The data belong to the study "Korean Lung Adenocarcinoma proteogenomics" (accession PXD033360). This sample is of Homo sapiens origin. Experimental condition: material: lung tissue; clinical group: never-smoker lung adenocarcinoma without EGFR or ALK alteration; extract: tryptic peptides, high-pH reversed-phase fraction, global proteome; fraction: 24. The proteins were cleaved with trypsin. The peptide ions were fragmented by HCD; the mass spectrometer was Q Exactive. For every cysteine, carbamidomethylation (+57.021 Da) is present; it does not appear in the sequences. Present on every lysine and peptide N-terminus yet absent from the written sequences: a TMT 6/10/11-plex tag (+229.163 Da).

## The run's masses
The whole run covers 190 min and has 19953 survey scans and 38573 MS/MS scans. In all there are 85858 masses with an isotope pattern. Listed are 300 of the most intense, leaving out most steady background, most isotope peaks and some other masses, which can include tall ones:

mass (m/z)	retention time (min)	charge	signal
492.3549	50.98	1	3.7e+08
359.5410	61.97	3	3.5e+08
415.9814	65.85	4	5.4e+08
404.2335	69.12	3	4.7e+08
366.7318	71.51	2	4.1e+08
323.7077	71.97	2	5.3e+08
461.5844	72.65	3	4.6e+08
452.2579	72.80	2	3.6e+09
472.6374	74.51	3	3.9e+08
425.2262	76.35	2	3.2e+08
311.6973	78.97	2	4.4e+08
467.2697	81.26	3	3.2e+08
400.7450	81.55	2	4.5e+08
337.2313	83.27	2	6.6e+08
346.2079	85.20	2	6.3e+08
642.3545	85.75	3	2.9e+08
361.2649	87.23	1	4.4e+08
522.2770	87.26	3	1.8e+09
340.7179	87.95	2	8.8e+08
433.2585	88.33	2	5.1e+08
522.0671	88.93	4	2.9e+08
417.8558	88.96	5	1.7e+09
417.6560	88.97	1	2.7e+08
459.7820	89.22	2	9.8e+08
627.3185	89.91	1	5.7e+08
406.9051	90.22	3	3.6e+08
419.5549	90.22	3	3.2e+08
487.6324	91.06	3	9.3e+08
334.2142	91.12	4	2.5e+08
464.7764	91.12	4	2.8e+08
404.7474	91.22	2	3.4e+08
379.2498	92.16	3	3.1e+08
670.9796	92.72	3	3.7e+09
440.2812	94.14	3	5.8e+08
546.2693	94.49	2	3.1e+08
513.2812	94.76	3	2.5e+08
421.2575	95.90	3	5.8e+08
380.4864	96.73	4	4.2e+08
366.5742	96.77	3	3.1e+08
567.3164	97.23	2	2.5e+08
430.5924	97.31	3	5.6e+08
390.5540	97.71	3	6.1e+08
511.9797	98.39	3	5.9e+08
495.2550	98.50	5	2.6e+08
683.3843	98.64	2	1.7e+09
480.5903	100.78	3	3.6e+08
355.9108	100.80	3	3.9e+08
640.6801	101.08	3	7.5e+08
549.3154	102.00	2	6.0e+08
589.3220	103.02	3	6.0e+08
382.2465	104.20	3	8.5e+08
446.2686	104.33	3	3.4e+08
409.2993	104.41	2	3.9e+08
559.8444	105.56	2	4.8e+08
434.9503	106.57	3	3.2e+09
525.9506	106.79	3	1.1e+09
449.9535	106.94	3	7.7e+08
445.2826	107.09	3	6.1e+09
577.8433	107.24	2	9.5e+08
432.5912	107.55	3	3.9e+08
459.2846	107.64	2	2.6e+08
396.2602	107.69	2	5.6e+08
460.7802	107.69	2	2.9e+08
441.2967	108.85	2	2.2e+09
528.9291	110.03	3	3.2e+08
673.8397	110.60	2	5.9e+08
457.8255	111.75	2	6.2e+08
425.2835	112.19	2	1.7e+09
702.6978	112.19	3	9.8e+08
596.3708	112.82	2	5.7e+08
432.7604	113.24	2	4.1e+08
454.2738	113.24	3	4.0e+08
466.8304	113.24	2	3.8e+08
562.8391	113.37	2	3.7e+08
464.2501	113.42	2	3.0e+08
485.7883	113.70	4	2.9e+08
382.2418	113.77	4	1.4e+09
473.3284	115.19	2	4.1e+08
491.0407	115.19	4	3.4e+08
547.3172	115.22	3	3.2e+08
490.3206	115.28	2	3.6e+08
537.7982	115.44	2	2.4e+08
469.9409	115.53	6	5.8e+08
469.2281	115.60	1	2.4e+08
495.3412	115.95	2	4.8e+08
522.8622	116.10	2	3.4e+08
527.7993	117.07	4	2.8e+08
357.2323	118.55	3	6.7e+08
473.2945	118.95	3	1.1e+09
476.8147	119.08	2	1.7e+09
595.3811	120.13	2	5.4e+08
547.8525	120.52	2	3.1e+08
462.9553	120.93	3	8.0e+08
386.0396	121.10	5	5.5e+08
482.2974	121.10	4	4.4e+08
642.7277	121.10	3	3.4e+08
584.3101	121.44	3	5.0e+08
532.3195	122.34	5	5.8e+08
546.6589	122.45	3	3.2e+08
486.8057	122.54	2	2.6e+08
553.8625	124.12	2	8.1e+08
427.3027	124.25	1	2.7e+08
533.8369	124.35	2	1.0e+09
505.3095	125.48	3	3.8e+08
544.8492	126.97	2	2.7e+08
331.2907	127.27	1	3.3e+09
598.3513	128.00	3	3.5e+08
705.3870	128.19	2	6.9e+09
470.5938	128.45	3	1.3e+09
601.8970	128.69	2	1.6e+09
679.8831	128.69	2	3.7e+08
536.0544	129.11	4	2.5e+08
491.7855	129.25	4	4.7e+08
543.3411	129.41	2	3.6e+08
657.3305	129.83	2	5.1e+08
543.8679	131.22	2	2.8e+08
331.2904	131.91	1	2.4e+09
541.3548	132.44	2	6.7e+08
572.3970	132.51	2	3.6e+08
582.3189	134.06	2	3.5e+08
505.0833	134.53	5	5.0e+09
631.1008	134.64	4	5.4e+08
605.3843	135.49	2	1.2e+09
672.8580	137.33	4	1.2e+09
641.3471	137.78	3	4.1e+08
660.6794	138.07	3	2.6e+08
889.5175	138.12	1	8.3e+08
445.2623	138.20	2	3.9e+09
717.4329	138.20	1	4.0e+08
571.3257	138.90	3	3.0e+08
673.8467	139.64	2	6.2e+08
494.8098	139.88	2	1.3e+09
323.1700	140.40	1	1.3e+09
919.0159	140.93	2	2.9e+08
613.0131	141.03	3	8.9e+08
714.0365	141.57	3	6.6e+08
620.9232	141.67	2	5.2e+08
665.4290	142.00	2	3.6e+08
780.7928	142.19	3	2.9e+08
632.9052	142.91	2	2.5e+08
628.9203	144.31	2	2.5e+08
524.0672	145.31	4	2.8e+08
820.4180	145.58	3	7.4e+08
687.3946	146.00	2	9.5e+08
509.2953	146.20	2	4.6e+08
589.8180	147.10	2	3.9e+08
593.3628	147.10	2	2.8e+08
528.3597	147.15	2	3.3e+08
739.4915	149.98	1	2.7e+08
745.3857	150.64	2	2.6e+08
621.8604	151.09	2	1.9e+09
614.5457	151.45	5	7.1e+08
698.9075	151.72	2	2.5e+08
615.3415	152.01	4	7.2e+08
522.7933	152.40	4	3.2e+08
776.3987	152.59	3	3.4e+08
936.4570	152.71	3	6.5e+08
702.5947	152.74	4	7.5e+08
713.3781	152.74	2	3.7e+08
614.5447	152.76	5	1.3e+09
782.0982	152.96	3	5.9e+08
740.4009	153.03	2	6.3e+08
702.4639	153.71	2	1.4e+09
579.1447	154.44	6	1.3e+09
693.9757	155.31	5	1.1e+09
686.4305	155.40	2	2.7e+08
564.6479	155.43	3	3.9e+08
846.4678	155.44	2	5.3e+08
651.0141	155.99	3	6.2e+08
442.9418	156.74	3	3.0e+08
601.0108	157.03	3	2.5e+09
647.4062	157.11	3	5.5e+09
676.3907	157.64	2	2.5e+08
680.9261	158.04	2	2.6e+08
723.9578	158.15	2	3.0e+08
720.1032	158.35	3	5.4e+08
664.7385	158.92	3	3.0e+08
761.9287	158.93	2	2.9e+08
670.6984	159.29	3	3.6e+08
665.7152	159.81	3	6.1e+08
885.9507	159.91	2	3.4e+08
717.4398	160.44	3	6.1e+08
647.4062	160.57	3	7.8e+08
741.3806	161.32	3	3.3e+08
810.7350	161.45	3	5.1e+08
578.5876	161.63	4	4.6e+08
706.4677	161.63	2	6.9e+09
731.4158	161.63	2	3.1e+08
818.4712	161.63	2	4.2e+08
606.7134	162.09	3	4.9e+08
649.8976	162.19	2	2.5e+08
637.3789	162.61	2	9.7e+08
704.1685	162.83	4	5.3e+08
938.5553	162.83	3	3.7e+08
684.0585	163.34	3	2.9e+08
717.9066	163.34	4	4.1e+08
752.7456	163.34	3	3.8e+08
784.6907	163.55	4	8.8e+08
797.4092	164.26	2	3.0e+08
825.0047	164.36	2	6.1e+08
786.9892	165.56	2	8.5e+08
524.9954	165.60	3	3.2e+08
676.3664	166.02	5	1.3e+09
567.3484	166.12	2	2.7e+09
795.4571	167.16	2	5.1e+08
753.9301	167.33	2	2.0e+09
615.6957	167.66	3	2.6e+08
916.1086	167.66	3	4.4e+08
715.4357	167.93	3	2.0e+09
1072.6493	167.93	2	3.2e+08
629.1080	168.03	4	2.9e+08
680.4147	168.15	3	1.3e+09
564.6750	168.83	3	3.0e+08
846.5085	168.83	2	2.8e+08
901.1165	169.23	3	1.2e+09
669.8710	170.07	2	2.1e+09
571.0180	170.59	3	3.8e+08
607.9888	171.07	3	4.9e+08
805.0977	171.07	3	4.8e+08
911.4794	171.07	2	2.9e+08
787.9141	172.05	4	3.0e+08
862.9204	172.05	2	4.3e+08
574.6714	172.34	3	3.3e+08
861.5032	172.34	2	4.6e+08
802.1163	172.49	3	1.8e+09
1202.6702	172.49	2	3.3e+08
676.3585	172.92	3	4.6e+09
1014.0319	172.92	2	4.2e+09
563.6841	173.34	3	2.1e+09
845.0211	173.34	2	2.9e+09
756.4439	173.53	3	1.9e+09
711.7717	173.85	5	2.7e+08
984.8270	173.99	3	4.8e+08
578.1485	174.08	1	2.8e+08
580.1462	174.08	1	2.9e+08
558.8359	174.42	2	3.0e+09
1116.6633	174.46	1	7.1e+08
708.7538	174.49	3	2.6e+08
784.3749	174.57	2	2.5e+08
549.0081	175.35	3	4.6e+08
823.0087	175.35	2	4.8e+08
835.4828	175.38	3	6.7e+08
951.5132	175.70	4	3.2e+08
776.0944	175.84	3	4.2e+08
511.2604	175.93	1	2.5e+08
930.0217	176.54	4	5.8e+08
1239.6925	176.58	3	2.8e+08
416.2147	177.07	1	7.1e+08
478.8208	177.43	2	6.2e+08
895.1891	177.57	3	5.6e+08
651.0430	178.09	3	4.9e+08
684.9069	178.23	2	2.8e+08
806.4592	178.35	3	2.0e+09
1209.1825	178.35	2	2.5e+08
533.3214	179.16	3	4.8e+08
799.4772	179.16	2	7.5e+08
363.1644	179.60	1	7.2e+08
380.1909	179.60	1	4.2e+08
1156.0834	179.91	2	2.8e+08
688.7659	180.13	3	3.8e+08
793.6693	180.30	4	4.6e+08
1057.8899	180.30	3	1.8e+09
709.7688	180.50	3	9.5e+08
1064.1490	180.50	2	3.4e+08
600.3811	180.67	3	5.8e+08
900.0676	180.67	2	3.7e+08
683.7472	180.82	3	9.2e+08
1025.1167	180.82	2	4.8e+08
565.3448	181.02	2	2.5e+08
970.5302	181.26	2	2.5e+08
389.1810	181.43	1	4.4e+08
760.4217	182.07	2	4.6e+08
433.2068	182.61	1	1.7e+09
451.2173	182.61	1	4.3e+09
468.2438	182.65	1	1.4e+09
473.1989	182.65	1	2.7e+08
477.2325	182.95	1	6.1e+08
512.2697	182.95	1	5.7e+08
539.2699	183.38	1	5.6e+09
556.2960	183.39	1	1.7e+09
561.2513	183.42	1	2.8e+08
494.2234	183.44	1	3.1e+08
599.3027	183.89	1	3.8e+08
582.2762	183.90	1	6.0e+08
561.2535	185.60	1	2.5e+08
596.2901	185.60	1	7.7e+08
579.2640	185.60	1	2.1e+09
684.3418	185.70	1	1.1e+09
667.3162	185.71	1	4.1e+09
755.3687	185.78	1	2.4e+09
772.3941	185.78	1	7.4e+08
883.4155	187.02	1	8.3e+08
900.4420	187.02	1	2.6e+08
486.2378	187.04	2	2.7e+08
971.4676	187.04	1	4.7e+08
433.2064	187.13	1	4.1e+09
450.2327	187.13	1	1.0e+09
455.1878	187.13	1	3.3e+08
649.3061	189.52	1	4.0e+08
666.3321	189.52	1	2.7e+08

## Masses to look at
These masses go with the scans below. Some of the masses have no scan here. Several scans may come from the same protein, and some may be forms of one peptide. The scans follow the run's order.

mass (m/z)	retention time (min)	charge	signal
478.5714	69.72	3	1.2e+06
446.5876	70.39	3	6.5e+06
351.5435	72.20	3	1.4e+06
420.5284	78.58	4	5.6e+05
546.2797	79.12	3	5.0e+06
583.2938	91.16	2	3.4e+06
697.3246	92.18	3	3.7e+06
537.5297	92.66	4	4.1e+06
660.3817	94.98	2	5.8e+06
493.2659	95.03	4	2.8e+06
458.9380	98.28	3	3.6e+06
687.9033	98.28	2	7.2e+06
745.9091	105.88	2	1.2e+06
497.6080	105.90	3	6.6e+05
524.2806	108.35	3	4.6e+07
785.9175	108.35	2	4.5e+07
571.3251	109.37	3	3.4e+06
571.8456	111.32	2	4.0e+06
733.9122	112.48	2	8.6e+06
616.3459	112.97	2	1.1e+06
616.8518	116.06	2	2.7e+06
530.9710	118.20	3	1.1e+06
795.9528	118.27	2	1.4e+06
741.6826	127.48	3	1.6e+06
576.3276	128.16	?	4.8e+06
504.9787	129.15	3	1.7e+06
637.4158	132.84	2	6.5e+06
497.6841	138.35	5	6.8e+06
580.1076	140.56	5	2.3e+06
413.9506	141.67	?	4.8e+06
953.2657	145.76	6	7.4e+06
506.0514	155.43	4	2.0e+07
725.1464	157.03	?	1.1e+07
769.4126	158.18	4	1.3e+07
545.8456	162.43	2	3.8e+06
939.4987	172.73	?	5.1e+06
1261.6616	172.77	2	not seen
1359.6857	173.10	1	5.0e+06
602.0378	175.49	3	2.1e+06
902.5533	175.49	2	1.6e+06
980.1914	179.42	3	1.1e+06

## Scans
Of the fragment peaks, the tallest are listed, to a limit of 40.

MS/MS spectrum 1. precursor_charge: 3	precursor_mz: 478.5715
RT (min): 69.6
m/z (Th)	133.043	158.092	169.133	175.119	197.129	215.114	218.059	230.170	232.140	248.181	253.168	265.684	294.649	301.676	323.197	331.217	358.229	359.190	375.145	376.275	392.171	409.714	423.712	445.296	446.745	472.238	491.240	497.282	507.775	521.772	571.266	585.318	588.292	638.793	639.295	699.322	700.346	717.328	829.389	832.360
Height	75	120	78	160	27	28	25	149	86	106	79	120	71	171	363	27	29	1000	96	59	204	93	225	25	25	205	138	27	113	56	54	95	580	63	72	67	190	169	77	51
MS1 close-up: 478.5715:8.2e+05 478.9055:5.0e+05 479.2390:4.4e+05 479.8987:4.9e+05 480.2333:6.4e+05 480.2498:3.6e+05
Annotation:
  175.119 y1 +R
  232.140 y2 +G
  392.171 y3 +C
  491.240 y4 +V
  588.292 y5 +P
  294.649 y5 2+
  717.328 y6 +E
  832.360 y7 +D
  331.217 b1 +T
  301.676 b3 2+ +RD
  359.190 b4 2+ +D
  423.712 b5 2+ +E
  472.238 b6 2+ +P
  521.772 b7 2+ +V
  158.092 y1-NH3
  215.114 y2-NH3
  375.145 y3-NH3
  571.266 y5-NH3
  699.322 y6-H2O
  585.318 b3-NH3
  700.346 b4-NH3
  829.389 b5-NH3
  169.133 internal PV-CO
  197.129 internal PV
  218.059 internal CG
  133.043 immonium C(cam)
  230.170 cleaved tag
Best match: TRDDEPVCGR
Confidence in the match: 0.99
From: Adipocyte plasma membrane-associated protein (APMAP, Q9HDC9)

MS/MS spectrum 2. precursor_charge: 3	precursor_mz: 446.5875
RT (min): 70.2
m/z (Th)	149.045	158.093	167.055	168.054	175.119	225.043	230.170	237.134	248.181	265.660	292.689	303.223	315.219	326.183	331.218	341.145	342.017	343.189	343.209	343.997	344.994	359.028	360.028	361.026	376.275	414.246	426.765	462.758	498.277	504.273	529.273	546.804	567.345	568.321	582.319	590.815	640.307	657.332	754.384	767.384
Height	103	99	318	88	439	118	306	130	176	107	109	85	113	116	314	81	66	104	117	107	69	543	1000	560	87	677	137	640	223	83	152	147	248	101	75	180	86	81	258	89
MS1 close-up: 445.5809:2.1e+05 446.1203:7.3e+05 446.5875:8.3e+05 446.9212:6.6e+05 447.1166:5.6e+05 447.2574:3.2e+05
Annotation:
  175.119 y1 +R
  343.209 y3 +PA
  414.246 y4 +A
  529.273 y5 +D
  657.332 y6 +Q
  754.384 y7 +P
  504.273 y9 2+ +PR
  331.218 b1 +T
  292.689 b3 2+ +PR
  462.758 b6 2+ +PQD
  498.277 b7 2+ +A
  546.804 b8 2+ +P
  582.319 b9 2+ +A
  158.093 y1-NH3
  326.183 y3-NH3
  640.307 y6-NH3
  567.345 b3-NH3
  303.223 a1
  341.145 internal PQD
  230.170 cleaved tag
Best match: TPRPQDAPAR
Confidence in the match: 0.99
From: Cordon-bleu protein-like 1 (COBLL1, Q53SF7)

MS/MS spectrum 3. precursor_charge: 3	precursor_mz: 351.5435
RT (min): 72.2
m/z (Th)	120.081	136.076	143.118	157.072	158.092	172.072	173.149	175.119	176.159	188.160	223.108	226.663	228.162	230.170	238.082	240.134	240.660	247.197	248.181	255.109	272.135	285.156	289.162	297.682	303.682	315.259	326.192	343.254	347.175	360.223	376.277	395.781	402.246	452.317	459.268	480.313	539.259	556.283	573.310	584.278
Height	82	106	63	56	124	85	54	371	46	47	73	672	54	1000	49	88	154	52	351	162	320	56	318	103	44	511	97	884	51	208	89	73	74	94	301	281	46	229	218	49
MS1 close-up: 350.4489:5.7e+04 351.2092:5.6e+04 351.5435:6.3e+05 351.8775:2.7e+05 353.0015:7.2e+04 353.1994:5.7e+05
Annotation:
  175.119 y1 +R
  289.162 y2 +N
  402.246 y3 +I
  459.268 y4 +G
  573.310 y5 +N
  343.254 b1 +L
  480.313 b2 +H
  240.660 b2 2+
  297.682 b3 2+ +N
  326.192 b4 2+ +G
  158.092 y1-NH3
  272.135 y2-NH3
  556.283 y5-NH3
  347.175 y6-NH3 2+
  315.259 a1
  452.317 a2
  172.072 internal NG
  285.156 internal NGI
  230.170 cleaved tag
Best match: LHNGINR
Confidence in the match: 0.99
From: Ral GTPase-activating protein subunit beta (RALGAPB, Q86X10)

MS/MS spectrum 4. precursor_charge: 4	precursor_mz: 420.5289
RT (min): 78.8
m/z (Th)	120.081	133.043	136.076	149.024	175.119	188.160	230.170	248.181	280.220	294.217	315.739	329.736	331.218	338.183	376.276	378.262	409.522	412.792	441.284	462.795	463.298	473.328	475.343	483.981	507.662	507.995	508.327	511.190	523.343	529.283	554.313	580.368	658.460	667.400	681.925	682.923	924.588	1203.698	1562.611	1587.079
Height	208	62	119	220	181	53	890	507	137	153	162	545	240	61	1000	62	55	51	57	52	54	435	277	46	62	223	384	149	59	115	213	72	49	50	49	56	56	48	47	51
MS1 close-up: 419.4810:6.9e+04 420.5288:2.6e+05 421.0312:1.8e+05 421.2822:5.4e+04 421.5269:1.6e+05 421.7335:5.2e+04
Annotation:
  376.276 y1 +K
  473.328 y2 +P
  924.588 y6
  462.795 y6 2+
  294.217 b1 2+ +K
  658.460 b2 +A
  329.736 b2 2+
  378.262 b3 2+ +P
  230.170 cleaved tag
  463.298 y6 2+ isotope
Best match: KAPPPTRPK
Confidence in the match: 0.98
From: Ras-associated and pleckstrin homology domains-containing protein 1 (RAPH1, Q70E73)

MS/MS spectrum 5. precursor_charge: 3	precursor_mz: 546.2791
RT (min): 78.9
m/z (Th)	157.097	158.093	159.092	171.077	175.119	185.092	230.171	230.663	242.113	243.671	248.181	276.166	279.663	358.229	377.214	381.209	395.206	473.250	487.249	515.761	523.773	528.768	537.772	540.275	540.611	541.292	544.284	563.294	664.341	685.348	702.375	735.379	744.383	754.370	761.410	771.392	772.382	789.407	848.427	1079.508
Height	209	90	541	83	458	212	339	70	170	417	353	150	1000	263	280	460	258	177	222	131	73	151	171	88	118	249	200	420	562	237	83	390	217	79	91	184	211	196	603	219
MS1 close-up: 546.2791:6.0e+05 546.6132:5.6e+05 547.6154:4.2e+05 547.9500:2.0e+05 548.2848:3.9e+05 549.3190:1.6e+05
Annotation:
  175.119 y1 +R
  276.166 y2 +T
  377.214 y3 +T
  563.294 y4 +W
  664.341 y5 +T
  735.379 y6 +A
  848.427 y7 +P[Oxidation]
  1079.508 y10 +SGS
  279.663 b3 2+ +RGD
  702.375 b5 +SG
  789.407 b6 +S
  395.206 b6 2+
  487.249 b8 2+ +P[Oxidation]A
  537.772 b9 2+ +T
  158.093 y1-NH3
  541.292 b3-NH3
  685.348 b5-NH3
  771.392 b6-H2O
  772.382 b6-NH3
  528.768 b9-H2O 2+
  761.410 a6
  540.275 p-H2O 3+
  157.097 internal P[Oxidation]A-CO
  185.092 internal P[Oxidation]A
  159.092 immonium W
  230.171 cleaved tag
  540.611 p-H2O 3+ isotope
Best match: RGDSGSP[Oxidation]ATWTTR
Confidence in the match: 0.90
From: Collagen alpha-3(IV) chain (COL4A3, Q01955)

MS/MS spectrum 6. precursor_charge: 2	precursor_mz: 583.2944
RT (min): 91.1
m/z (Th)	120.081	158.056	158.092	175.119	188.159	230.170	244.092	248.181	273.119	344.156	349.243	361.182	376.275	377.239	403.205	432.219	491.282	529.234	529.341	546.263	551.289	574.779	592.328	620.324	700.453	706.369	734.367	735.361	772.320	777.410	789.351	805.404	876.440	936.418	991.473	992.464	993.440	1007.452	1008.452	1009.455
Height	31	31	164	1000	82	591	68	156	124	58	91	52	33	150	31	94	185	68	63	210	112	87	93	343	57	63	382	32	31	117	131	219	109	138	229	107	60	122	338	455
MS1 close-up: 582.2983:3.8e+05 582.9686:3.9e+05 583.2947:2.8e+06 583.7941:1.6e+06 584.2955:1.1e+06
Annotation:
  175.119 y1 +R
  361.182 y3 +AD
  432.219 y4 +A
  546.263 y5 +N
  789.351 y7 +NE
  377.239 b1 +F
  491.282 b2 +N
  620.324 b3 +E
  734.367 b4 +N
  805.404 b5 +A
  876.440 b6 +A
  991.473 b7 +D
  158.092 y1-NH3
  273.119 y2-NH3
  344.156 y3-NH3
  529.234 y5-NH3
  772.320 y7-NH3
  349.243 a1
  592.328 a3
  706.369 a4
  777.410 a5
  574.779 p-NH3 2+
  244.092 internal NE
  120.081 immonium F
  230.170 cleaved tag
Best match: FNENAADR
Confidence in the match: 0.99
From: Zinc finger C2HC domain-containing protein 1A (ZC2HC1A, Q96GY0)

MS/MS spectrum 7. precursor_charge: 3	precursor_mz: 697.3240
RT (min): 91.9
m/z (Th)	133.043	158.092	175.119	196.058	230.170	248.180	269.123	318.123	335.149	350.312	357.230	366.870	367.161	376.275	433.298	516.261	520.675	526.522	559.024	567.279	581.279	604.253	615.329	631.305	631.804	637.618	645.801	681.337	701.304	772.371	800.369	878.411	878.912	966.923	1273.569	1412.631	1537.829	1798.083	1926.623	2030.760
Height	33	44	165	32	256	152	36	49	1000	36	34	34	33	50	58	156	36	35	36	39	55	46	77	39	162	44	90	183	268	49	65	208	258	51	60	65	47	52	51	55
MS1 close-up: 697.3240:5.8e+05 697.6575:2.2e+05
Annotation:
  175.119 y1 +R
  335.149 y2 +C
  604.253 y5 +GPD
  701.304 y6 +P
  800.369 y7 +V
  516.261 b3 +DGN
  615.329 b4 +V
  581.279 b8 2+
  645.801 b9 2+ +E
  772.371 b12 2+ +VPG
  878.411 b14 2+ +PD
  158.092 y1-NH3
  318.123 y2-NH3
  1273.569 b9-NH3
  367.161 internal PGPD
  133.043 immonium C(cam)
  230.170 cleaved tag
  878.912 b14 2+ isotope
Best match: DGNVTCEREVPGPDCR
Confidence in the match: 0.99
From: Fascin (FSCN1, Q16658)

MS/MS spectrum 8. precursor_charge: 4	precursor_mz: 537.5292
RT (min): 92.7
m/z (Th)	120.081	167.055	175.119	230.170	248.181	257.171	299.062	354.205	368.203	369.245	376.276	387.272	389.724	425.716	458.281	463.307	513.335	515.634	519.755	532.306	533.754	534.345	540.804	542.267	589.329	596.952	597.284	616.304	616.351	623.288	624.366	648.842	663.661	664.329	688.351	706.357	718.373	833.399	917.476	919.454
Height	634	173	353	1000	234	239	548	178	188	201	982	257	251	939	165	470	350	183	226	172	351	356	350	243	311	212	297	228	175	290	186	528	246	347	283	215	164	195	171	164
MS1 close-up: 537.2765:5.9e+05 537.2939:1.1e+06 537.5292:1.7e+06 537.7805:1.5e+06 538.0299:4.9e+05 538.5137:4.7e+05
Annotation:
  376.276 y1 +K
  463.307 y2 +S
  534.345 y3 +A
  540.804 y7 2+
  648.842 y9 2+ +SE
  706.357 y10 2+ +D
  368.203 b4 2+
  425.716 b5 2+ +D
  533.754 b7 2+ +SE
  532.306 b2-NH3
  589.329 b3-NH3
  718.373 b4-NH3
  833.399 b5-NH3
  919.454 b6-H2O
  120.081 immonium F
  230.170 cleaved tag
Best match: RYGEDSEQFRDASK as its M+1 isotope
Confidence in the match: 0.90
From: Renin receptor (ATP6AP2, O75787)

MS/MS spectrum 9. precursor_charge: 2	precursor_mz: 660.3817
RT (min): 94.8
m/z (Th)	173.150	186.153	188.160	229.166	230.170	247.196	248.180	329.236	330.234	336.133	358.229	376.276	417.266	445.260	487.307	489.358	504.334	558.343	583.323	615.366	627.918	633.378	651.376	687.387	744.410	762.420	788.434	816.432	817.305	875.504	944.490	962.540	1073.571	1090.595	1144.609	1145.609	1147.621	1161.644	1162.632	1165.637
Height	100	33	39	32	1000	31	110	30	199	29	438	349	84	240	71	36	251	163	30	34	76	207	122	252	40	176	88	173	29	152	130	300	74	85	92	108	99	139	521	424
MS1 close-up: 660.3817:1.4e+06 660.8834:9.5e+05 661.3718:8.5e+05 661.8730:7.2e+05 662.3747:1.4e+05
Annotation:
  376.276 y1 +K
  504.334 y2 +Q
  633.378 y3 +E
  762.420 y4 +E
  875.504 y5 +L
  962.540 y6 +S
  358.229 b1 +Q
  445.260 b2 +S
  558.343 b3 +L
  687.387 b4 +E
  816.432 b5 +E
  944.490 b6 +Q
  487.307 y2-NH3
  615.366 y3-H2O
  744.410 y4-H2O
  330.234 a1
  417.266 a2
  788.434 a5
  651.376 p-H2O 2+
  230.170 cleaved tag
Best match: QSLEEQK
Confidence in the match: 0.99
From: Structural maintenance of chromosomes protein 1A (SMC1A, Q14683)

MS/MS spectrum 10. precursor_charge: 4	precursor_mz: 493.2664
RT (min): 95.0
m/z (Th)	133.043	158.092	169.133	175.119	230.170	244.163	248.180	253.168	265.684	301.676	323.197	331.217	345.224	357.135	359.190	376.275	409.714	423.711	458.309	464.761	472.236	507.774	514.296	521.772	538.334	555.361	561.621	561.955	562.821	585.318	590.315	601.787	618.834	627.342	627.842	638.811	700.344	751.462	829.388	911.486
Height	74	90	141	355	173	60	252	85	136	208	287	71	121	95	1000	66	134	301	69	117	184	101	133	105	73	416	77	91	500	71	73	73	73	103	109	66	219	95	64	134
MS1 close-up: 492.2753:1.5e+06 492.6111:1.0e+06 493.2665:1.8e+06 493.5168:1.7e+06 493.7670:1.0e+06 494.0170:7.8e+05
Against scan 1, the neutral mass is about 536.34 Da heavier. Recurring here: scan 1's b1, b3 2+, b4 2+, b5 2+, b6 2+, b7 2+ and y1. Shifted by that mass, divided by the ion's charge: that scan's y5 2+ to 562.821 (y10 2+ here).
Annotation:
  175.119 y1 +R
  345.224 y3 +GI
  458.309 y4 +L
  555.361 y5 +P
  464.761 y8 2+ +CGR
  514.296 y9 2+ +V
  562.821 y10 2+ +P
  627.342 y11 2+ +E
  331.217 b1 +T
  244.163 b2 2+ +R
  301.676 b3 2+ +D
  359.190 b4 2+ +D
  423.711 b5 2+ +E
  472.236 b6 2+ +P
  521.772 b7 2+ +V
  601.787 b8 2+ +C
  561.621 b13 3+
  158.092 y1-NH3
  538.334 y5-NH3
  751.462 y7-NH3
  911.486 y8-NH3
  618.834 y11-NH3 2+
  585.318 b3-NH3
  700.344 b4-NH3
  829.388 b5-NH3
  133.043 immonium C(cam)
  230.170 cleaved tag
  561.955 b13 3+ isotope
  627.842 y11 2+ isotope
Best match: TRDDEPVCGRPLGIR
Confidence in the match: 0.99
From: Adipocyte plasma membrane-associated protein (APMAP, Q9HDC9)

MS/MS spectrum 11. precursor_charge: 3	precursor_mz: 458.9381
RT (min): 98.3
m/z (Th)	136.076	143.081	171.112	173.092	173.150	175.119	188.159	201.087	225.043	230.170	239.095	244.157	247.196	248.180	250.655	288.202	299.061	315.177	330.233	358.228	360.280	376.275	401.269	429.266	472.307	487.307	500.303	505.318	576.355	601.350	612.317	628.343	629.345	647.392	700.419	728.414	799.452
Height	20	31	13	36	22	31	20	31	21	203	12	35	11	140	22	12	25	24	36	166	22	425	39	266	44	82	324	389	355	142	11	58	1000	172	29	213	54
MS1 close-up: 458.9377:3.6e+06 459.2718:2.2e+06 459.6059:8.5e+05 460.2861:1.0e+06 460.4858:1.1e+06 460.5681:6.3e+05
Annotation:
  376.275 y1 +K
  505.318 y2 +E
  576.355 y3 +A
  647.392 y4 +A
  358.228 b1 +Q
  429.266 b2 +A
  500.303 b3 +A
  629.345 b4 +E
  728.414 b5 +V
  799.452 b6 +A
  487.307 y2-H2O
  244.157 y2-H2O 2+
  612.317 b4-NH3
  330.233 a1
  401.269 a2
  472.307 a3
  601.350 a4
  700.419 a5
  143.081 internal AA
  171.112 internal VA
  173.092 internal AE-CO
  201.087 internal AE
  230.170 cleaved tag
Best match: QAAEVAAEK
Confidence in the match: 0.99
From: Pre-mRNA-splicing factor RBM22 (RBM22, Q9NW64)

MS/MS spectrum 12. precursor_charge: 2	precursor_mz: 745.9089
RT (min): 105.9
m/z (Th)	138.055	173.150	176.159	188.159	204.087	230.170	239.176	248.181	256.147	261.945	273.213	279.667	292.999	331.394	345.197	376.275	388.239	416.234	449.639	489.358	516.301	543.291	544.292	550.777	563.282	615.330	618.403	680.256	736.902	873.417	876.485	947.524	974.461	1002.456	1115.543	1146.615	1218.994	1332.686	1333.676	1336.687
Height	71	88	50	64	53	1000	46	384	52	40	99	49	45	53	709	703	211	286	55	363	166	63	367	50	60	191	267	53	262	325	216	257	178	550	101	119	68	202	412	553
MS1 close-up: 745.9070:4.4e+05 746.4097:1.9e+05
Annotation:
  376.275 y1 +K
  489.358 y2 +I
  618.403 y3 +E
  876.485 y5 +EE
  947.524 y6 +A
  1146.615 y8 +AQ
  345.197 b1 +D
  416.234 b2 +A
  544.292 b3 +Q
  615.330 b4 +A
  873.417 b6 +EE
  1002.456 b7 +E
  1115.543 b8 +I
  388.239 a2
  516.301 a3
  974.461 a7
  736.902 p-H2O 2+
  230.170 cleaved tag
Best match: DAQAEEEIK
Confidence in the match: 0.99
From: Structural maintenance of chromosomes protein 1A (SMC1A, Q14683)

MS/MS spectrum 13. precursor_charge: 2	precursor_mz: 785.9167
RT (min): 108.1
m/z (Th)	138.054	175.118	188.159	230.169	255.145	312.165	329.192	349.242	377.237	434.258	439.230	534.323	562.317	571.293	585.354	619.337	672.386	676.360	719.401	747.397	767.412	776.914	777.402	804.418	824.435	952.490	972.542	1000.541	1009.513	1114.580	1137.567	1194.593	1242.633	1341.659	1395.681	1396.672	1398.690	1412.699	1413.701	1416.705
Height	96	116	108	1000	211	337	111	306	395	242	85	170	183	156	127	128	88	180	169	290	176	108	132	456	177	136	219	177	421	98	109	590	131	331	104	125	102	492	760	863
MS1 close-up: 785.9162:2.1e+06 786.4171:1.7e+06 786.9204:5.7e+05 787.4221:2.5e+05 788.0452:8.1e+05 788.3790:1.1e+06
Annotation:
  175.118 y1 +R
  329.192 y3 +GP
  571.293 y6 +GGQ
  767.412 y8 +PV
  824.435 y9 +G
  952.490 y11 +GA
  1009.513 y12 +G
  1137.567 y13 +Q
  1194.593 y14 +G
  377.237 b1 +F
  434.258 b2 +G
  562.317 b3 +Q
  619.337 b4 +G
  676.360 b5 +G
  747.397 b6 +A
  804.418 b7 +G
  1000.541 b9 +PV
  1114.580 b11 +GG
  1242.633 b12 +Q
  255.145 y2-NH3
  312.165 y3-NH3
  349.242 a1
  534.323 a3
  719.401 a6
  972.542 a9
  776.914 p-H2O 2+
  777.402 p-NH3 2+
  439.230 internal PVGGQ
  230.169 cleaved tag
Best match: FGQGGAGPVGGQGPR
Confidence in the match: 0.99
From: Splicing factor, proline- and glutamine-rich (SFPQ, P23246)

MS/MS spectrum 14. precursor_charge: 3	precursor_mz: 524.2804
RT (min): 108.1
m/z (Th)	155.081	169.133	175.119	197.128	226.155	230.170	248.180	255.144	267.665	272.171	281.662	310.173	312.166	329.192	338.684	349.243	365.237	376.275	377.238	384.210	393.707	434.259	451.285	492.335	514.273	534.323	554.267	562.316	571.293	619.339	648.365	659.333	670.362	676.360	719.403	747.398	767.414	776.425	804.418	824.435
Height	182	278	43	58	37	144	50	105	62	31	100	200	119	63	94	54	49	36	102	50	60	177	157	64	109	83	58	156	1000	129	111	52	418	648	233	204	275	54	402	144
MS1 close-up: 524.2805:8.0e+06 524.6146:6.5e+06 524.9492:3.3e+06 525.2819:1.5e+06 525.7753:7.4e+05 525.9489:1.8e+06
Same neutral mass as scan 13, at another charge and at about the same time. Shared peaks include that scan's b5, b6, b7, y1, y3, y6, y8 and y9.
Annotation:
  175.119 y1 +R
  272.171 y2 +P
  329.192 y3 +G
  514.273 y5 +GQ
  571.293 y6 +G
  670.362 y7 +V
  767.414 y8 +P
  384.210 y8 2+
  824.435 y9 +G
  377.238 b1 +F
  434.259 b2 +G
  562.316 b3 +Q
  619.339 b4 +G
  676.360 b5 +G
  747.398 b6 +A
  804.418 b7 +G
  255.144 y2-NH3
  312.166 y3-NH3
  554.267 y6-NH3
  659.333 b5-NH3
  349.243 a1
  534.323 a3
  648.365 a5
  719.403 a6
  776.425 a7
  155.081 internal GP
  169.133 internal PV-CO
  197.128 internal PV
  230.170 cleaved tag
Best match: FGQGGAGPVGGQGPR
Confidence in the match: 0.99
From: Splicing factor, proline- and glutamine-rich (SFPQ, P23246)

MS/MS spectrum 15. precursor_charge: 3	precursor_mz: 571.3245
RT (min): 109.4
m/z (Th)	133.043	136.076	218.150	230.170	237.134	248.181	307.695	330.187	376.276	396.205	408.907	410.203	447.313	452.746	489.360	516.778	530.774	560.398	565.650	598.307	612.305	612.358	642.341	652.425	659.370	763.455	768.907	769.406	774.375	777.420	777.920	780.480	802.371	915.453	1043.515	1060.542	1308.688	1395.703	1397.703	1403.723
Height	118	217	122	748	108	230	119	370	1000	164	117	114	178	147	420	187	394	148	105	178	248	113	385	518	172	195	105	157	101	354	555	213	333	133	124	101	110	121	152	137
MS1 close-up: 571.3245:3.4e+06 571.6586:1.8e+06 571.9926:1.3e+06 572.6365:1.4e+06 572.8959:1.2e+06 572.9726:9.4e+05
Annotation:
  376.276 y1 +K
  489.360 y2 +I
  652.425 y3 +Y
  780.480 y4 +Q
  659.370 b4
  330.187 b4 2+
  410.203 b5 2+ +C
  1060.542 b7 +IQ
  530.774 b7 2+
  612.305 b8 2+ +Y
  763.455 y4-NH3
  642.341 b4-NH3
  802.371 b5-NH3
  915.453 b6-NH3
  1043.515 b7-NH3
  565.650 p-NH3 3+
  133.043 immonium C(cam)
  136.076 immonium Y
  230.170 cleaved tag
Best match: TGRDCIQYIK
Confidence in the match: 0.99
From: Structural maintenance of chromosomes protein 1A (SMC1A, Q14683)

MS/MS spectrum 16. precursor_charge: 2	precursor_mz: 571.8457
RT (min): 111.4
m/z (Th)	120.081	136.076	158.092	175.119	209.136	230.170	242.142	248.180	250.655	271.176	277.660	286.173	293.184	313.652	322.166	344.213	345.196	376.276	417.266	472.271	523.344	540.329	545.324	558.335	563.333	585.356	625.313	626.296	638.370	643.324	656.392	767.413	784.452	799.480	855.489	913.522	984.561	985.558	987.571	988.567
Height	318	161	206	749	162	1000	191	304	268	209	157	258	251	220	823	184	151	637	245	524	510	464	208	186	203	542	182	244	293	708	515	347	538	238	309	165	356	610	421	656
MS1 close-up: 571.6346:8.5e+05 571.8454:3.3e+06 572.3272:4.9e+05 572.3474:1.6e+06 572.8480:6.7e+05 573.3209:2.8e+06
Annotation:
  175.119 y1 +R
  558.335 y5
  799.480 y7 +QL
  344.213 b1 +N
  472.271 b2 +Q
  585.356 b3 +L
  656.392 b4 +A
  784.452 b5 +Q
  855.489 b6 +A
  158.092 y1-NH3
  271.176 y2-NH3
  563.333 p-NH3 2+
  230.170 cleaved tag
Best match: NQLAQALR
Confidence in the match: 0.99
From: Nonsense-mediated mRNA decay factor SMG8 (SMG8, Q8ND04)

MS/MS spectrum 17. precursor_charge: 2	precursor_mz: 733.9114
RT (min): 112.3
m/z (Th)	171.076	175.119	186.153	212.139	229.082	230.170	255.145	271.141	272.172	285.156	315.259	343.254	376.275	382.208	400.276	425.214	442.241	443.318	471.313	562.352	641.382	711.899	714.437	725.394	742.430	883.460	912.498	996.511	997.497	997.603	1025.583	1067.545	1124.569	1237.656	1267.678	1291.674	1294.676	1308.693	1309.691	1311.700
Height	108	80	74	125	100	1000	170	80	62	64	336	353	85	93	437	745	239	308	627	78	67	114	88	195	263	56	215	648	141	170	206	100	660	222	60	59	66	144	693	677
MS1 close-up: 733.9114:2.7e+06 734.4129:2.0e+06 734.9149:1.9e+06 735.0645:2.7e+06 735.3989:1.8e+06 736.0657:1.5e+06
Annotation:
  175.119 y1 +R
  272.172 y2 +P
  442.241 y4 +P[Oxidation]G
  725.394 y7 +P[Oxidation]GL
  883.460 y9 +GT
  996.511 y10 +P[Oxidation]
  1067.545 y11 +A
  1124.569 y12 +G
  343.254 b1 +L
  400.276 b2 +G
  471.313 b3 +A
  641.382 b5 +P[Oxidation]G
  742.430 b6 +T
  912.498 b8 +P[Oxidation]G
  1025.583 b9 +L
  255.145 y2-NH3
  425.214 y4-NH3
  315.259 a1
  443.318 a3
  714.437 a6
  171.076 internal P[Oxidation]G
  230.170 cleaved tag
Best match: LGAP[Oxidation]GTP[Oxidation]GLP[Oxidation]GPR
Confidence in the match: 0.75
From: Collagen alpha-3(IV) chain (COL4A3, Q01955), if the peptide is right

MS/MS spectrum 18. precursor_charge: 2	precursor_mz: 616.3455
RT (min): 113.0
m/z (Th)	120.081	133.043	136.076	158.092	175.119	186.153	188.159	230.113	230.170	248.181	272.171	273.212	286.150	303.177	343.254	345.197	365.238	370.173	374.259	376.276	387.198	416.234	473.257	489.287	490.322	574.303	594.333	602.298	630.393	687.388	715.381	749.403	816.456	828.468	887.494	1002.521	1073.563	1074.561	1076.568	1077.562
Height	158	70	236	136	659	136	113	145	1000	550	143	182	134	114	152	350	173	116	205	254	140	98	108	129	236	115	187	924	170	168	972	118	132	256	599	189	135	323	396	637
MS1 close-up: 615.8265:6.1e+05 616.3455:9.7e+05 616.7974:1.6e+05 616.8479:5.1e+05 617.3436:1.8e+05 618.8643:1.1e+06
Annotation:
  175.119 y1 +R
  303.177 y2 +Q
  630.393 y5 +LIT
  816.456 y7 +GE
  887.494 y8 +A
  345.197 b1 +D
  416.234 b2 +A
  473.257 b3 +G
  602.298 b4 +E
  715.381 b5 +L
  828.468 b6 +I
  158.092 y1-NH3
  286.150 y2-NH3
  387.198 y3-NH3
  574.303 a4
  687.388 a5
  230.113 internal TQ
  230.170 cleaved tag
Best match: DAGELITQR
Confidence in the match: 0.99
From: Prohibitin 1 (PHB1, P35232)

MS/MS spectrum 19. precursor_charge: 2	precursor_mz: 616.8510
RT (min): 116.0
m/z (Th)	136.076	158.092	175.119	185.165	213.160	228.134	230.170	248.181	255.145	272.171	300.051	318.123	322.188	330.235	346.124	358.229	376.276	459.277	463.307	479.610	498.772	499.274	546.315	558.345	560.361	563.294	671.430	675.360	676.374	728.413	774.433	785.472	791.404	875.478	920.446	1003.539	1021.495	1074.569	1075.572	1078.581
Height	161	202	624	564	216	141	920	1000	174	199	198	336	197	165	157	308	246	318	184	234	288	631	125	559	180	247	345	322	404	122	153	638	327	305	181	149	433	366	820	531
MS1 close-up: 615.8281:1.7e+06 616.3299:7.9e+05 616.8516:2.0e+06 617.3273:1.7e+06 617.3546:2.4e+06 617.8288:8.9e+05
Annotation:
  175.119 y1 +R
  675.360 y5
  774.433 y6 +V
  875.478 y7 +T
  358.229 b1 +Q
  459.277 b2 +T
  558.345 b3 +V
  671.430 b4 +I
  785.472 b5 +N
  158.092 y1-NH3
  318.123 y2-NH3
  330.235 a1
  230.170 cleaved tag
Best match: QTVINICR
Confidence in the match: 0.99
From: Ral GTPase-activating protein subunit beta (RALGAPB, Q86X10)

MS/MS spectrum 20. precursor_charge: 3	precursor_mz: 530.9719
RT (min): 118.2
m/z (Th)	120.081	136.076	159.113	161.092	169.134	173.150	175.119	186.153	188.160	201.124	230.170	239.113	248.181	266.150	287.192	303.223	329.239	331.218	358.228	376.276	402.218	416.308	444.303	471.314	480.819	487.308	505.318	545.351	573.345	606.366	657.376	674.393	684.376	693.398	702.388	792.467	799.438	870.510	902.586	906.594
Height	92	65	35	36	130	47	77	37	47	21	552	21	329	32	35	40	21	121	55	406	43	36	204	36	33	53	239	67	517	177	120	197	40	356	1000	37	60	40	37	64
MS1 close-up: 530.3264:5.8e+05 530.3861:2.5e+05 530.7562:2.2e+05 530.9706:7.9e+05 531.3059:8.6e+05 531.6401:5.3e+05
Annotation:
  376.276 y1 +K
  505.318 y2 +E
  606.366 y3 +T
  693.398 y4 +S
  792.467 y5 +V
  331.218 b1 +T
  444.303 b2 +L
  573.345 b3 +E
  702.388 b4 +E
  799.438 b5 +P
  487.308 y2-H2O
  684.376 b4-H2O
  303.223 a1
  416.308 a2
  545.351 a3
  674.393 a4
  230.170 cleaved tag
Best match: TLEEPVSTEK
Confidence in the match: 0.99
From: Protein SCAF11 (SCAF11, Q99590)

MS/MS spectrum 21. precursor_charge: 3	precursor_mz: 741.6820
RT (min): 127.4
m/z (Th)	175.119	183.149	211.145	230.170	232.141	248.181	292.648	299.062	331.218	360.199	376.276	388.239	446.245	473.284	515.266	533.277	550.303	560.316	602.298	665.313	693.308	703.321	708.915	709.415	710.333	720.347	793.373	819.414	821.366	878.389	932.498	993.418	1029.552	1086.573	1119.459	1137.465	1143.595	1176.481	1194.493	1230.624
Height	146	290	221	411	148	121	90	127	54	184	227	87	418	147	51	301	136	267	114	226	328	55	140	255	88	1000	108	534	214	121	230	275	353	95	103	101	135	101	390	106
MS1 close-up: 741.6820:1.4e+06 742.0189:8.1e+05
Annotation:
  175.119 y1 +R
  232.141 y2 +G
  360.199 y3 +Q
  473.284 y4 +L
  560.316 y5 +S
  720.347 y6 +C
  819.414 y7 +V
  932.498 y8 +L
  1029.552 y9 +P
  1086.573 y10 +G
  1143.595 y11 +G
  1230.624 y12 +S
  331.218 b1 +T
  446.245 b2 +D
  533.277 b3 +S
  693.308 b4 +C
  821.366 b5 +Q
  878.389 b6 +G
  993.418 b7 +D
  1137.465 b9 +SG
  1194.493 b10 +G
  703.321 y6-NH3
  515.266 b3-H2O
  1119.459 b9-H2O
  1176.481 b10-H2O
  665.313 a4
  793.373 a5
  183.149 internal PL-CO
  211.145 internal PL
  230.170 cleaved tag
Best match: TDSCQGDSGGPLVCSLQGR
Confidence in the match: 0.99
From: Urokinase-type plasminogen activator (PLAU, P00749)

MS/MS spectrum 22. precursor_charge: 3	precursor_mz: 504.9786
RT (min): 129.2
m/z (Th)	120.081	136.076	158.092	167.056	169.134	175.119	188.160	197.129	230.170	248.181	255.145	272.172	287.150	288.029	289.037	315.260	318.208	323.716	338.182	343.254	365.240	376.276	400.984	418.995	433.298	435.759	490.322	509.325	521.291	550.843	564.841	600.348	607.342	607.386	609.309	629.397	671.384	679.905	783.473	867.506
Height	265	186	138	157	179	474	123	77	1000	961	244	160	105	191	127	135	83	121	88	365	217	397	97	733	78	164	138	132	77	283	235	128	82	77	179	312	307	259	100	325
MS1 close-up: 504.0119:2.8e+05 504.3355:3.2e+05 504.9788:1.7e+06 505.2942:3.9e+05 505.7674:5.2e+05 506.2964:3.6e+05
Annotation:
  175.119 y1 +R
  272.172 y2 +P
  600.348 y5 +SQL
  671.384 y6 +A
  867.506 y8 +PV
  343.254 b1 +L
  490.322 b2 +F
  323.716 b3 2+ +R
  564.841 b8 2+
  158.092 y1-NH3
  255.145 y2-NH3
  629.397 b3-NH3
  315.260 a1
  120.081 immonium F
  230.170 cleaved tag
Best match: LFRPVASQLPR
Confidence in the match: 0.99
From: Prohibitin 1 (PHB1, P35232)

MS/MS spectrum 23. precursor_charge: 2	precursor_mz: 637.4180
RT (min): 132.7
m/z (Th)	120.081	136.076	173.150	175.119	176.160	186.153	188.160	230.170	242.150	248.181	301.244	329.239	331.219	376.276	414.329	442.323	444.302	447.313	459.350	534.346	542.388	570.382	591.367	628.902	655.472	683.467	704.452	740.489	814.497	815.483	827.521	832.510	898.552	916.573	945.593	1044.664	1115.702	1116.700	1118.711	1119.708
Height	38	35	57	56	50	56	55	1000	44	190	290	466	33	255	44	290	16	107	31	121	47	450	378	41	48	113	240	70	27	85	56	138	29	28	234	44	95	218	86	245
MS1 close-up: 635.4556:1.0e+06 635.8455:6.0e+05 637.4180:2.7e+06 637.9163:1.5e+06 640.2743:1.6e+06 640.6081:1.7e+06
Annotation:
  376.276 y1 +K
  447.313 y2 +A
  534.346 y3 +S
  591.367 y4 +G
  704.452 y5 +I
  832.510 y6 +Q
  945.593 y7 +L
  329.239 b1 +V
  442.323 b2 +L
  570.382 b3 +Q
  683.467 b4 +I
  740.489 b5 +G
  827.521 b6 +S
  898.552 b7 +A
  814.497 y6-H2O
  815.483 y6-NH3
  301.244 a1
  414.329 a2
  542.388 a3
  655.472 a4
  628.902 p-NH3 2+
  242.150 internal LQ
  230.170 cleaved tag
Best match: VLQIGSAK
Confidence in the match: 0.99
From: Tryptophan--tRNA ligase, mitochondrial (WARS2, Q9UGM6)

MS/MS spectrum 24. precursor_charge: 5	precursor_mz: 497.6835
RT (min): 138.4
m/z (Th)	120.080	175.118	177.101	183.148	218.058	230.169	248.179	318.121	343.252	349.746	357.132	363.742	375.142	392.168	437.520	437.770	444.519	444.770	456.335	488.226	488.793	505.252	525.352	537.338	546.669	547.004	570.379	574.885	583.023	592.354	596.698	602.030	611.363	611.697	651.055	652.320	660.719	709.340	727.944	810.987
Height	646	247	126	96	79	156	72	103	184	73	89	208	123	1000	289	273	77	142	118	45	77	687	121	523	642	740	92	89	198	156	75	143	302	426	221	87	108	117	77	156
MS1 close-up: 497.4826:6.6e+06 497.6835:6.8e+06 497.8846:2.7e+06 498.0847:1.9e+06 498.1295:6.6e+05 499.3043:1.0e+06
Annotation:
  175.118 y1 +R
  392.168 y3 +GC
  505.252 y4 +I
  652.320 y5 +F
  709.340 y6 +G
  488.226 y8 2+ +EH
  343.252 b1 +L
  456.335 b2 +I
  570.379 b3 +N
  363.742 b4 2+ +R
  525.352 b7 2+ +PII
  574.885 b8 2+ +V
  546.669 b12 3+
  592.354 b13 3+ +H
  611.363 b14 3+ +G
  318.121 y2-NH3
  375.142 y3-NH3
  810.987 b12-NH3 2+
  218.058 internal GC
  120.080 immonium F
  230.169 cleaved tag
  547.004 b12 3+ isotope
  611.697 b14 3+ isotope
Best match: LINRPIIVFRGEHGFIGCR as its M+1 isotope
Confidence in the match: 0.50
Next best: LINRPIIVFR[Deamidated]GEHGFIGCR (0.20)
From: Fascin (FSCN1, Q16658), if the peptide is right

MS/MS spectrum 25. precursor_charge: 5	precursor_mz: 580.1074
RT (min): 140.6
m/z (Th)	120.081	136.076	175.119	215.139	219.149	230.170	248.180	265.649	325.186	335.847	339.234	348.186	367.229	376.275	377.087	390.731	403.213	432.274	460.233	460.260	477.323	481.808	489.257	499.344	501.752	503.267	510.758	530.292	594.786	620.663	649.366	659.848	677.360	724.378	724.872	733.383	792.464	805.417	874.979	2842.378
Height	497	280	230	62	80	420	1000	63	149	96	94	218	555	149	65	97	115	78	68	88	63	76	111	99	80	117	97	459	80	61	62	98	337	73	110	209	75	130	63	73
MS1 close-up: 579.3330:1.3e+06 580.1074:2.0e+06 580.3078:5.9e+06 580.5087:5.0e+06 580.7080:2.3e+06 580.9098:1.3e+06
Annotation: none made
Best match: unidentified

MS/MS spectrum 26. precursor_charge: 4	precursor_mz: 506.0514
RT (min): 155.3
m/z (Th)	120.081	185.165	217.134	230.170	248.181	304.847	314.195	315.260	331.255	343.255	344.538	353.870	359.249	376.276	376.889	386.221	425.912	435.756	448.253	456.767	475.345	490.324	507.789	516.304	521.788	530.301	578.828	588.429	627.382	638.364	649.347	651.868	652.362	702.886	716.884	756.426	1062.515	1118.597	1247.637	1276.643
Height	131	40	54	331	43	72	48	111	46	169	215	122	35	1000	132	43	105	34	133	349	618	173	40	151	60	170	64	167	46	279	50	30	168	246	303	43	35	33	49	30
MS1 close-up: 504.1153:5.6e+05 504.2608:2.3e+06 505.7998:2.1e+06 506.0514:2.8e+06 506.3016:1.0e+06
Annotation:
  376.276 y1 +K
  475.345 y2 +V
  588.429 y3 +L
  343.255 b1 +I
  490.324 b2 +F
  627.382 b3 +H
  314.195 b3 2+
  756.426 b4 +E
  456.767 b5 2+ +R
  304.847 b5 3+
  530.301 b6 2+ +F
  353.870 b6 3+
  578.828 b7 2+ +P
  386.221 b7 3+
  652.362 b8 2+ +F
  716.884 b9 2+ +E
  359.249 y1-NH3
  448.253 b5-NH3 2+
  521.788 b6-NH3 2+
  315.260 a1
  120.081 immonium F
  230.170 cleaved tag
Best match: IFHERFPFELVK as its M+1 isotope
Confidence in the match: 0.75
Next best: IFHERFPFEIVK as its M+1 isotope (0.25)
I/L variants: identical fragment masses.
From: Dynamin-2 (DNM2, P50570) (or a close relative)

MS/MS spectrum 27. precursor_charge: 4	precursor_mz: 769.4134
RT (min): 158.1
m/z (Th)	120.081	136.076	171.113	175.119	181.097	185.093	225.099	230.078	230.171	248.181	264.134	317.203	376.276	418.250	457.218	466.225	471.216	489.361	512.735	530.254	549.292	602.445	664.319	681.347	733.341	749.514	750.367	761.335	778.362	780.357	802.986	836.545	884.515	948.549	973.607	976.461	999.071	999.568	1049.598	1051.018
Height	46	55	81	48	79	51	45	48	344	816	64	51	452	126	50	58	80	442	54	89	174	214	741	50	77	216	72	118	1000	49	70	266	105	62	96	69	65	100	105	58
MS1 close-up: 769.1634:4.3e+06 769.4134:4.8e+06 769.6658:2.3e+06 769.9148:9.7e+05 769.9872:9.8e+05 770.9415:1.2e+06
Annotation:
  175.119 y1 +R
  317.203 b1 +S
  418.250 b2 +T
  549.292 b3 +M
  664.319 b4 +D
  778.362 b5 +N
  976.461 b7 +PT
  761.335 b5-NH3
  750.367 a5
  120.081 immonium F
  136.076 immonium Y
  230.171 cleaved tag
Best match: STMDNPTTTQYASLMHSFILKAR as its M+3 isotope
Confidence in the match: 0.90
From: Dynein light chain roadblock-type 1 (DYNLRB1, Q9NP97)

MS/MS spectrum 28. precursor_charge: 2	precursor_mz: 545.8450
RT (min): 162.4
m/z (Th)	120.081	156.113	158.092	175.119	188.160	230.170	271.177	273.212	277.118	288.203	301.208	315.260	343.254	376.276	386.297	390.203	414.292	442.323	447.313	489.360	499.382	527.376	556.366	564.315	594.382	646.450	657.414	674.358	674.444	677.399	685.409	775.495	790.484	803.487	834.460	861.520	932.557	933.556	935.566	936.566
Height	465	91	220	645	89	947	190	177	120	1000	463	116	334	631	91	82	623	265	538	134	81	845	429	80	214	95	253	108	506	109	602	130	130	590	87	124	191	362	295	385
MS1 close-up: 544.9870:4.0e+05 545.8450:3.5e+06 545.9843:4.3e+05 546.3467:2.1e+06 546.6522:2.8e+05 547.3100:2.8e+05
Annotation:
  175.119 y1 +R
  288.203 y2 +L
  564.315 y4 +FE
  677.399 y5 +L
  790.484 y6 +L
  301.208 b1 +A
  414.292 b2 +L
  527.376 b3 +L
  674.444 b4 +F
  803.487 b5 +E
  158.092 y1-NH3
  271.177 y2-NH3
  273.212 a1
  386.297 a2
  499.382 a3
  646.450 a4
  775.495 a5
  277.118 internal FE
  390.203 internal LFE
  120.081 immonium F
  230.170 cleaved tag
Best match: ALLFELR
Confidence in the match: 0.98
From: AP-5 complex subunit mu-1 (AP5M1, Q9H0R1)

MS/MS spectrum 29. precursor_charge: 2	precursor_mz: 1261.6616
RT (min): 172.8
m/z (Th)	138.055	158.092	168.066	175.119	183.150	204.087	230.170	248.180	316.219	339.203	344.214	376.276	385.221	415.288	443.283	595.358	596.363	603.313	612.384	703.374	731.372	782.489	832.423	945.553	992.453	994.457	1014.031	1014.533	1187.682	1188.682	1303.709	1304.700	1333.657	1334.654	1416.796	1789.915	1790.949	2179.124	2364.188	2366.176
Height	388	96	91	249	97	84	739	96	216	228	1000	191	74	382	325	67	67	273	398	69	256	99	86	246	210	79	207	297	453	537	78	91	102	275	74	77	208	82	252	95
Annotation:
  175.119 y1 +R
  612.384 y5
  782.489 y7 +GL
  945.553 y8 +Y
  1187.682 y10 +LE
  344.214 b1 +N
  443.283 b2 +V
  603.313 b3 +C
  731.372 b4 +Q
  832.423 b5 +T
  992.453 b6 +C
  1333.657 b9 +LLD
  158.092 y1-NH3
  385.221 y3-NH3
  595.358 y5-NH3
  316.219 a1
  415.288 a2
  703.374 a4
  339.203 internal PIQ
  230.170 cleaved tag
  596.363 y5-NH3 isotope
  1188.682 y10 isotope
  1334.654 b9 isotope
Best match: NVCQTCLLDLEYGLPIQVR as its M+2 isotope
Confidence in the match: 0.99
From: Pre-mRNA-splicing factor RBM22 (RBM22, Q9NW64)

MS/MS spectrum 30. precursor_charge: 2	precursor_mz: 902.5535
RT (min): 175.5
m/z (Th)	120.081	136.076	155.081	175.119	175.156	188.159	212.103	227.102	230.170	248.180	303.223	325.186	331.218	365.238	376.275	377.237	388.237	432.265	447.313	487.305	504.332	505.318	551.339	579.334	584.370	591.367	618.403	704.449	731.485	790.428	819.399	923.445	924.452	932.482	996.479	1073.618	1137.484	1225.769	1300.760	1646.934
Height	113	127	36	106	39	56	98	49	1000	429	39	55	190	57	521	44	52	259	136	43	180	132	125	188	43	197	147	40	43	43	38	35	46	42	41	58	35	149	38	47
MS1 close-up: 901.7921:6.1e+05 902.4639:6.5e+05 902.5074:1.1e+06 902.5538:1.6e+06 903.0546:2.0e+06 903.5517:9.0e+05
Annotation:
  376.275 y1 +K
  505.318 y2 +E
  618.403 y3 +L
  731.485 y4 +L
  1225.769 y9
  331.218 b1 +T
  432.265 b2 +T
  579.334 b3 +F
  790.428 b5 +PN
  1073.618 b8 +LGL
  487.305 y2-H2O
  303.223 a1
  551.339 a3
  212.103 internal PN
  325.186 internal PNL
  120.081 immonium F
  230.170 cleaved tag
Best match: TTFPNLGLLLEK
Confidence in the match: 0.99
From: Zinc finger and BTB domain-containing protein 40 (ZBTB40, Q9NUA8)

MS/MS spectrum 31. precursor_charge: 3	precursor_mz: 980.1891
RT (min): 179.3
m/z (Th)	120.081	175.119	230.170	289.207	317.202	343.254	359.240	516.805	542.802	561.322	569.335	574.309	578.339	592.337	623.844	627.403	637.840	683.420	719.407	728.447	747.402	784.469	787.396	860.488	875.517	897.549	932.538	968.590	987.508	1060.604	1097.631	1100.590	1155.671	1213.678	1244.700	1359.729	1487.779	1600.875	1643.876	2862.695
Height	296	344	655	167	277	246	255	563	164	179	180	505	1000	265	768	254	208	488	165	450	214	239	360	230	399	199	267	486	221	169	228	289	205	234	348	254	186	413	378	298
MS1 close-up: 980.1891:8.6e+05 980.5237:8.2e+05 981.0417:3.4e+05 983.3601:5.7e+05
Annotation:
  175.119 y1 +R
  359.240 y3 +LA
  683.420 y6 +PNL
  784.469 y7 +T
  897.549 y8 +L
  968.590 y9 +A
  1097.631 y10 +E
  1244.700 y11 +F
  1359.729 y12 +D
  1487.779 y13 +Q
  1600.875 y14 +L
  343.254 b1 +I
  627.403 b4 +LGN
  728.447 b5 +T
  875.517 b6 +F
  932.538 b7 +G
  569.335 y5-NH3
  120.081 immonium F
  230.170 cleaved tag
Best match: ILGNTFGM[Oxidation]CVLQDFEALTPNLLAR
Confidence in the match: 0.90
From: RNA cytidine acetyltransferase (NAT10, Q9H0A0)

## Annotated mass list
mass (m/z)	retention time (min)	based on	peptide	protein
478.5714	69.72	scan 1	TRDDEPVCGR	APMAP
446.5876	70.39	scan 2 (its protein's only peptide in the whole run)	TPRPQDAPAR	COBLL1 (rests on one peptide)
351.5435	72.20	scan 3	LHNGINR	RALGAPB
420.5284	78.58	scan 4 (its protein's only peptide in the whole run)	KAPPPTRPK	RAPH1 (rests on one peptide)
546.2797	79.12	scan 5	RGDSGSP[Oxidation]ATWTTR	COL4A3
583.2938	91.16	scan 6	FNENAADR	ZC2HC1A
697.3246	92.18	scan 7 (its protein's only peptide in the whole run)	DGNVTCEREVPGPDCR	FSCN1 (rests on one peptide)
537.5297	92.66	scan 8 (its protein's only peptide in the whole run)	RYGEDSEQFRDASK as its M+1 isotope	ATP6AP2 (rests on one peptide)
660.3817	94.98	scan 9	QSLEEQK	SMC1A
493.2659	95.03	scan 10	TRDDEPVCGRPLGIR	APMAP
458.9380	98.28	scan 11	QAAEVAAEK	RBM22
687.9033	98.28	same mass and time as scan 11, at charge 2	QAAEVAAEK	RBM22
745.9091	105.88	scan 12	DAQAEEEIK	SMC1A
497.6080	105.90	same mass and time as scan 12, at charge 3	DAQAEEEIK	SMC1A
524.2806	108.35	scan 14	FGQGGAGPVGGQGPR	SFPQ
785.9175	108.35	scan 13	FGQGGAGPVGGQGPR	SFPQ
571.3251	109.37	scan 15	TGRDCIQYIK	SMC1A
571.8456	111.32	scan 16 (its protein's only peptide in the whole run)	NQLAQALR	SMG8 (rests on one peptide)
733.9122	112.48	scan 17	LGAP[Oxidation]GTP[Oxidation]GLP[Oxidation]GPR (uncertain)	COL4A3, if the peptide is right
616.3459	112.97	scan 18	DAGELITQR	PHB1
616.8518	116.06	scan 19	QTVINICR	RALGAPB
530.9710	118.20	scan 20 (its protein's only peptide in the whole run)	TLEEPVSTEK	SCAF11 (rests on one peptide)
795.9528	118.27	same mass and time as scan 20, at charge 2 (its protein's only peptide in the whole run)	TLEEPVSTEK	SCAF11 (rests on one peptide)
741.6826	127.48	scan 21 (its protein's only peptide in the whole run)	TDSCQGDSGGPLVCSLQGR	PLAU (rests on one peptide)
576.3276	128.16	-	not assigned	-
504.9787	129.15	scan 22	LFRPVASQLPR	PHB1
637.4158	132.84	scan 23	VLQIGSAK	WARS2
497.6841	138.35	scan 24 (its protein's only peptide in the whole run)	LINRPIIVFRGEHGFIGCR as its M+1 isotope (only a guess)	FSCN1, if the peptide is right (rests on one peptide)
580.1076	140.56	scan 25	not assigned	-
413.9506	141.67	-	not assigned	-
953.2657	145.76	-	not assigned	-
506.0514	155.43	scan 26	IFHERFPFELVK as its M+1 isotope (I or L uncertain)	DNM2 (or a close relative)
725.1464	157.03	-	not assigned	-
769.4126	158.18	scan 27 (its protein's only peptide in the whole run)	STMDNPTTTQYASLMHSFILKAR as its M+3 isotope	DYNLRB1 (rests on one peptide)
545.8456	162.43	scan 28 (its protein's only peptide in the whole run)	ALLFELR	AP5M1 (rests on one peptide)
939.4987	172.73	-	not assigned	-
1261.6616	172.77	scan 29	NVCQTCLLDLEYGLPIQVR as its M+2 isotope	RBM22
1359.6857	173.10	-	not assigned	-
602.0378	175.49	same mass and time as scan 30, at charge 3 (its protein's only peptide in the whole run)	TTFPNLGLLLEK	ZBTB40 (rests on one peptide)
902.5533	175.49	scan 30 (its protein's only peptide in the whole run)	TTFPNLGLLLEK	ZBTB40 (rests on one peptide)
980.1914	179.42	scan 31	ILGNTFGM[Oxidation]CVLQDFEALTPNLLAR	NAT10

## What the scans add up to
- Scans 1 and 10: 2 peptides of Adipocyte plasma membrane-associated protein (APMAP, Q9HDC9). These scans cover residues 142-156 of its 416 residues.
- Scans 3 and 19: 2 peptides of Ral GTPase-activating protein subunit beta (RALGAPB, Q86X10). These scans cover residues 461-467 and 1436-1443 of its 1494 residues.
- Scans 9, 12 and 15: 3 peptides of Structural maintenance of chromosomes protein 1A (SMC1A, Q14683). These scans cover residues 447-453, 552-561 and 992-1000 of its 1233 residues.
- Scans 11 and 29: 2 peptides of Pre-mRNA-splicing factor RBM22 (RBM22, Q9NW64). These scans cover residues 79-97 and 278-286 of its 420 residues.
- Scans 18 and 22: 2 peptides of Prohibitin 1 (PHB1, P35232). These scans cover residues 95-105 and 135-143 of its 272 residues.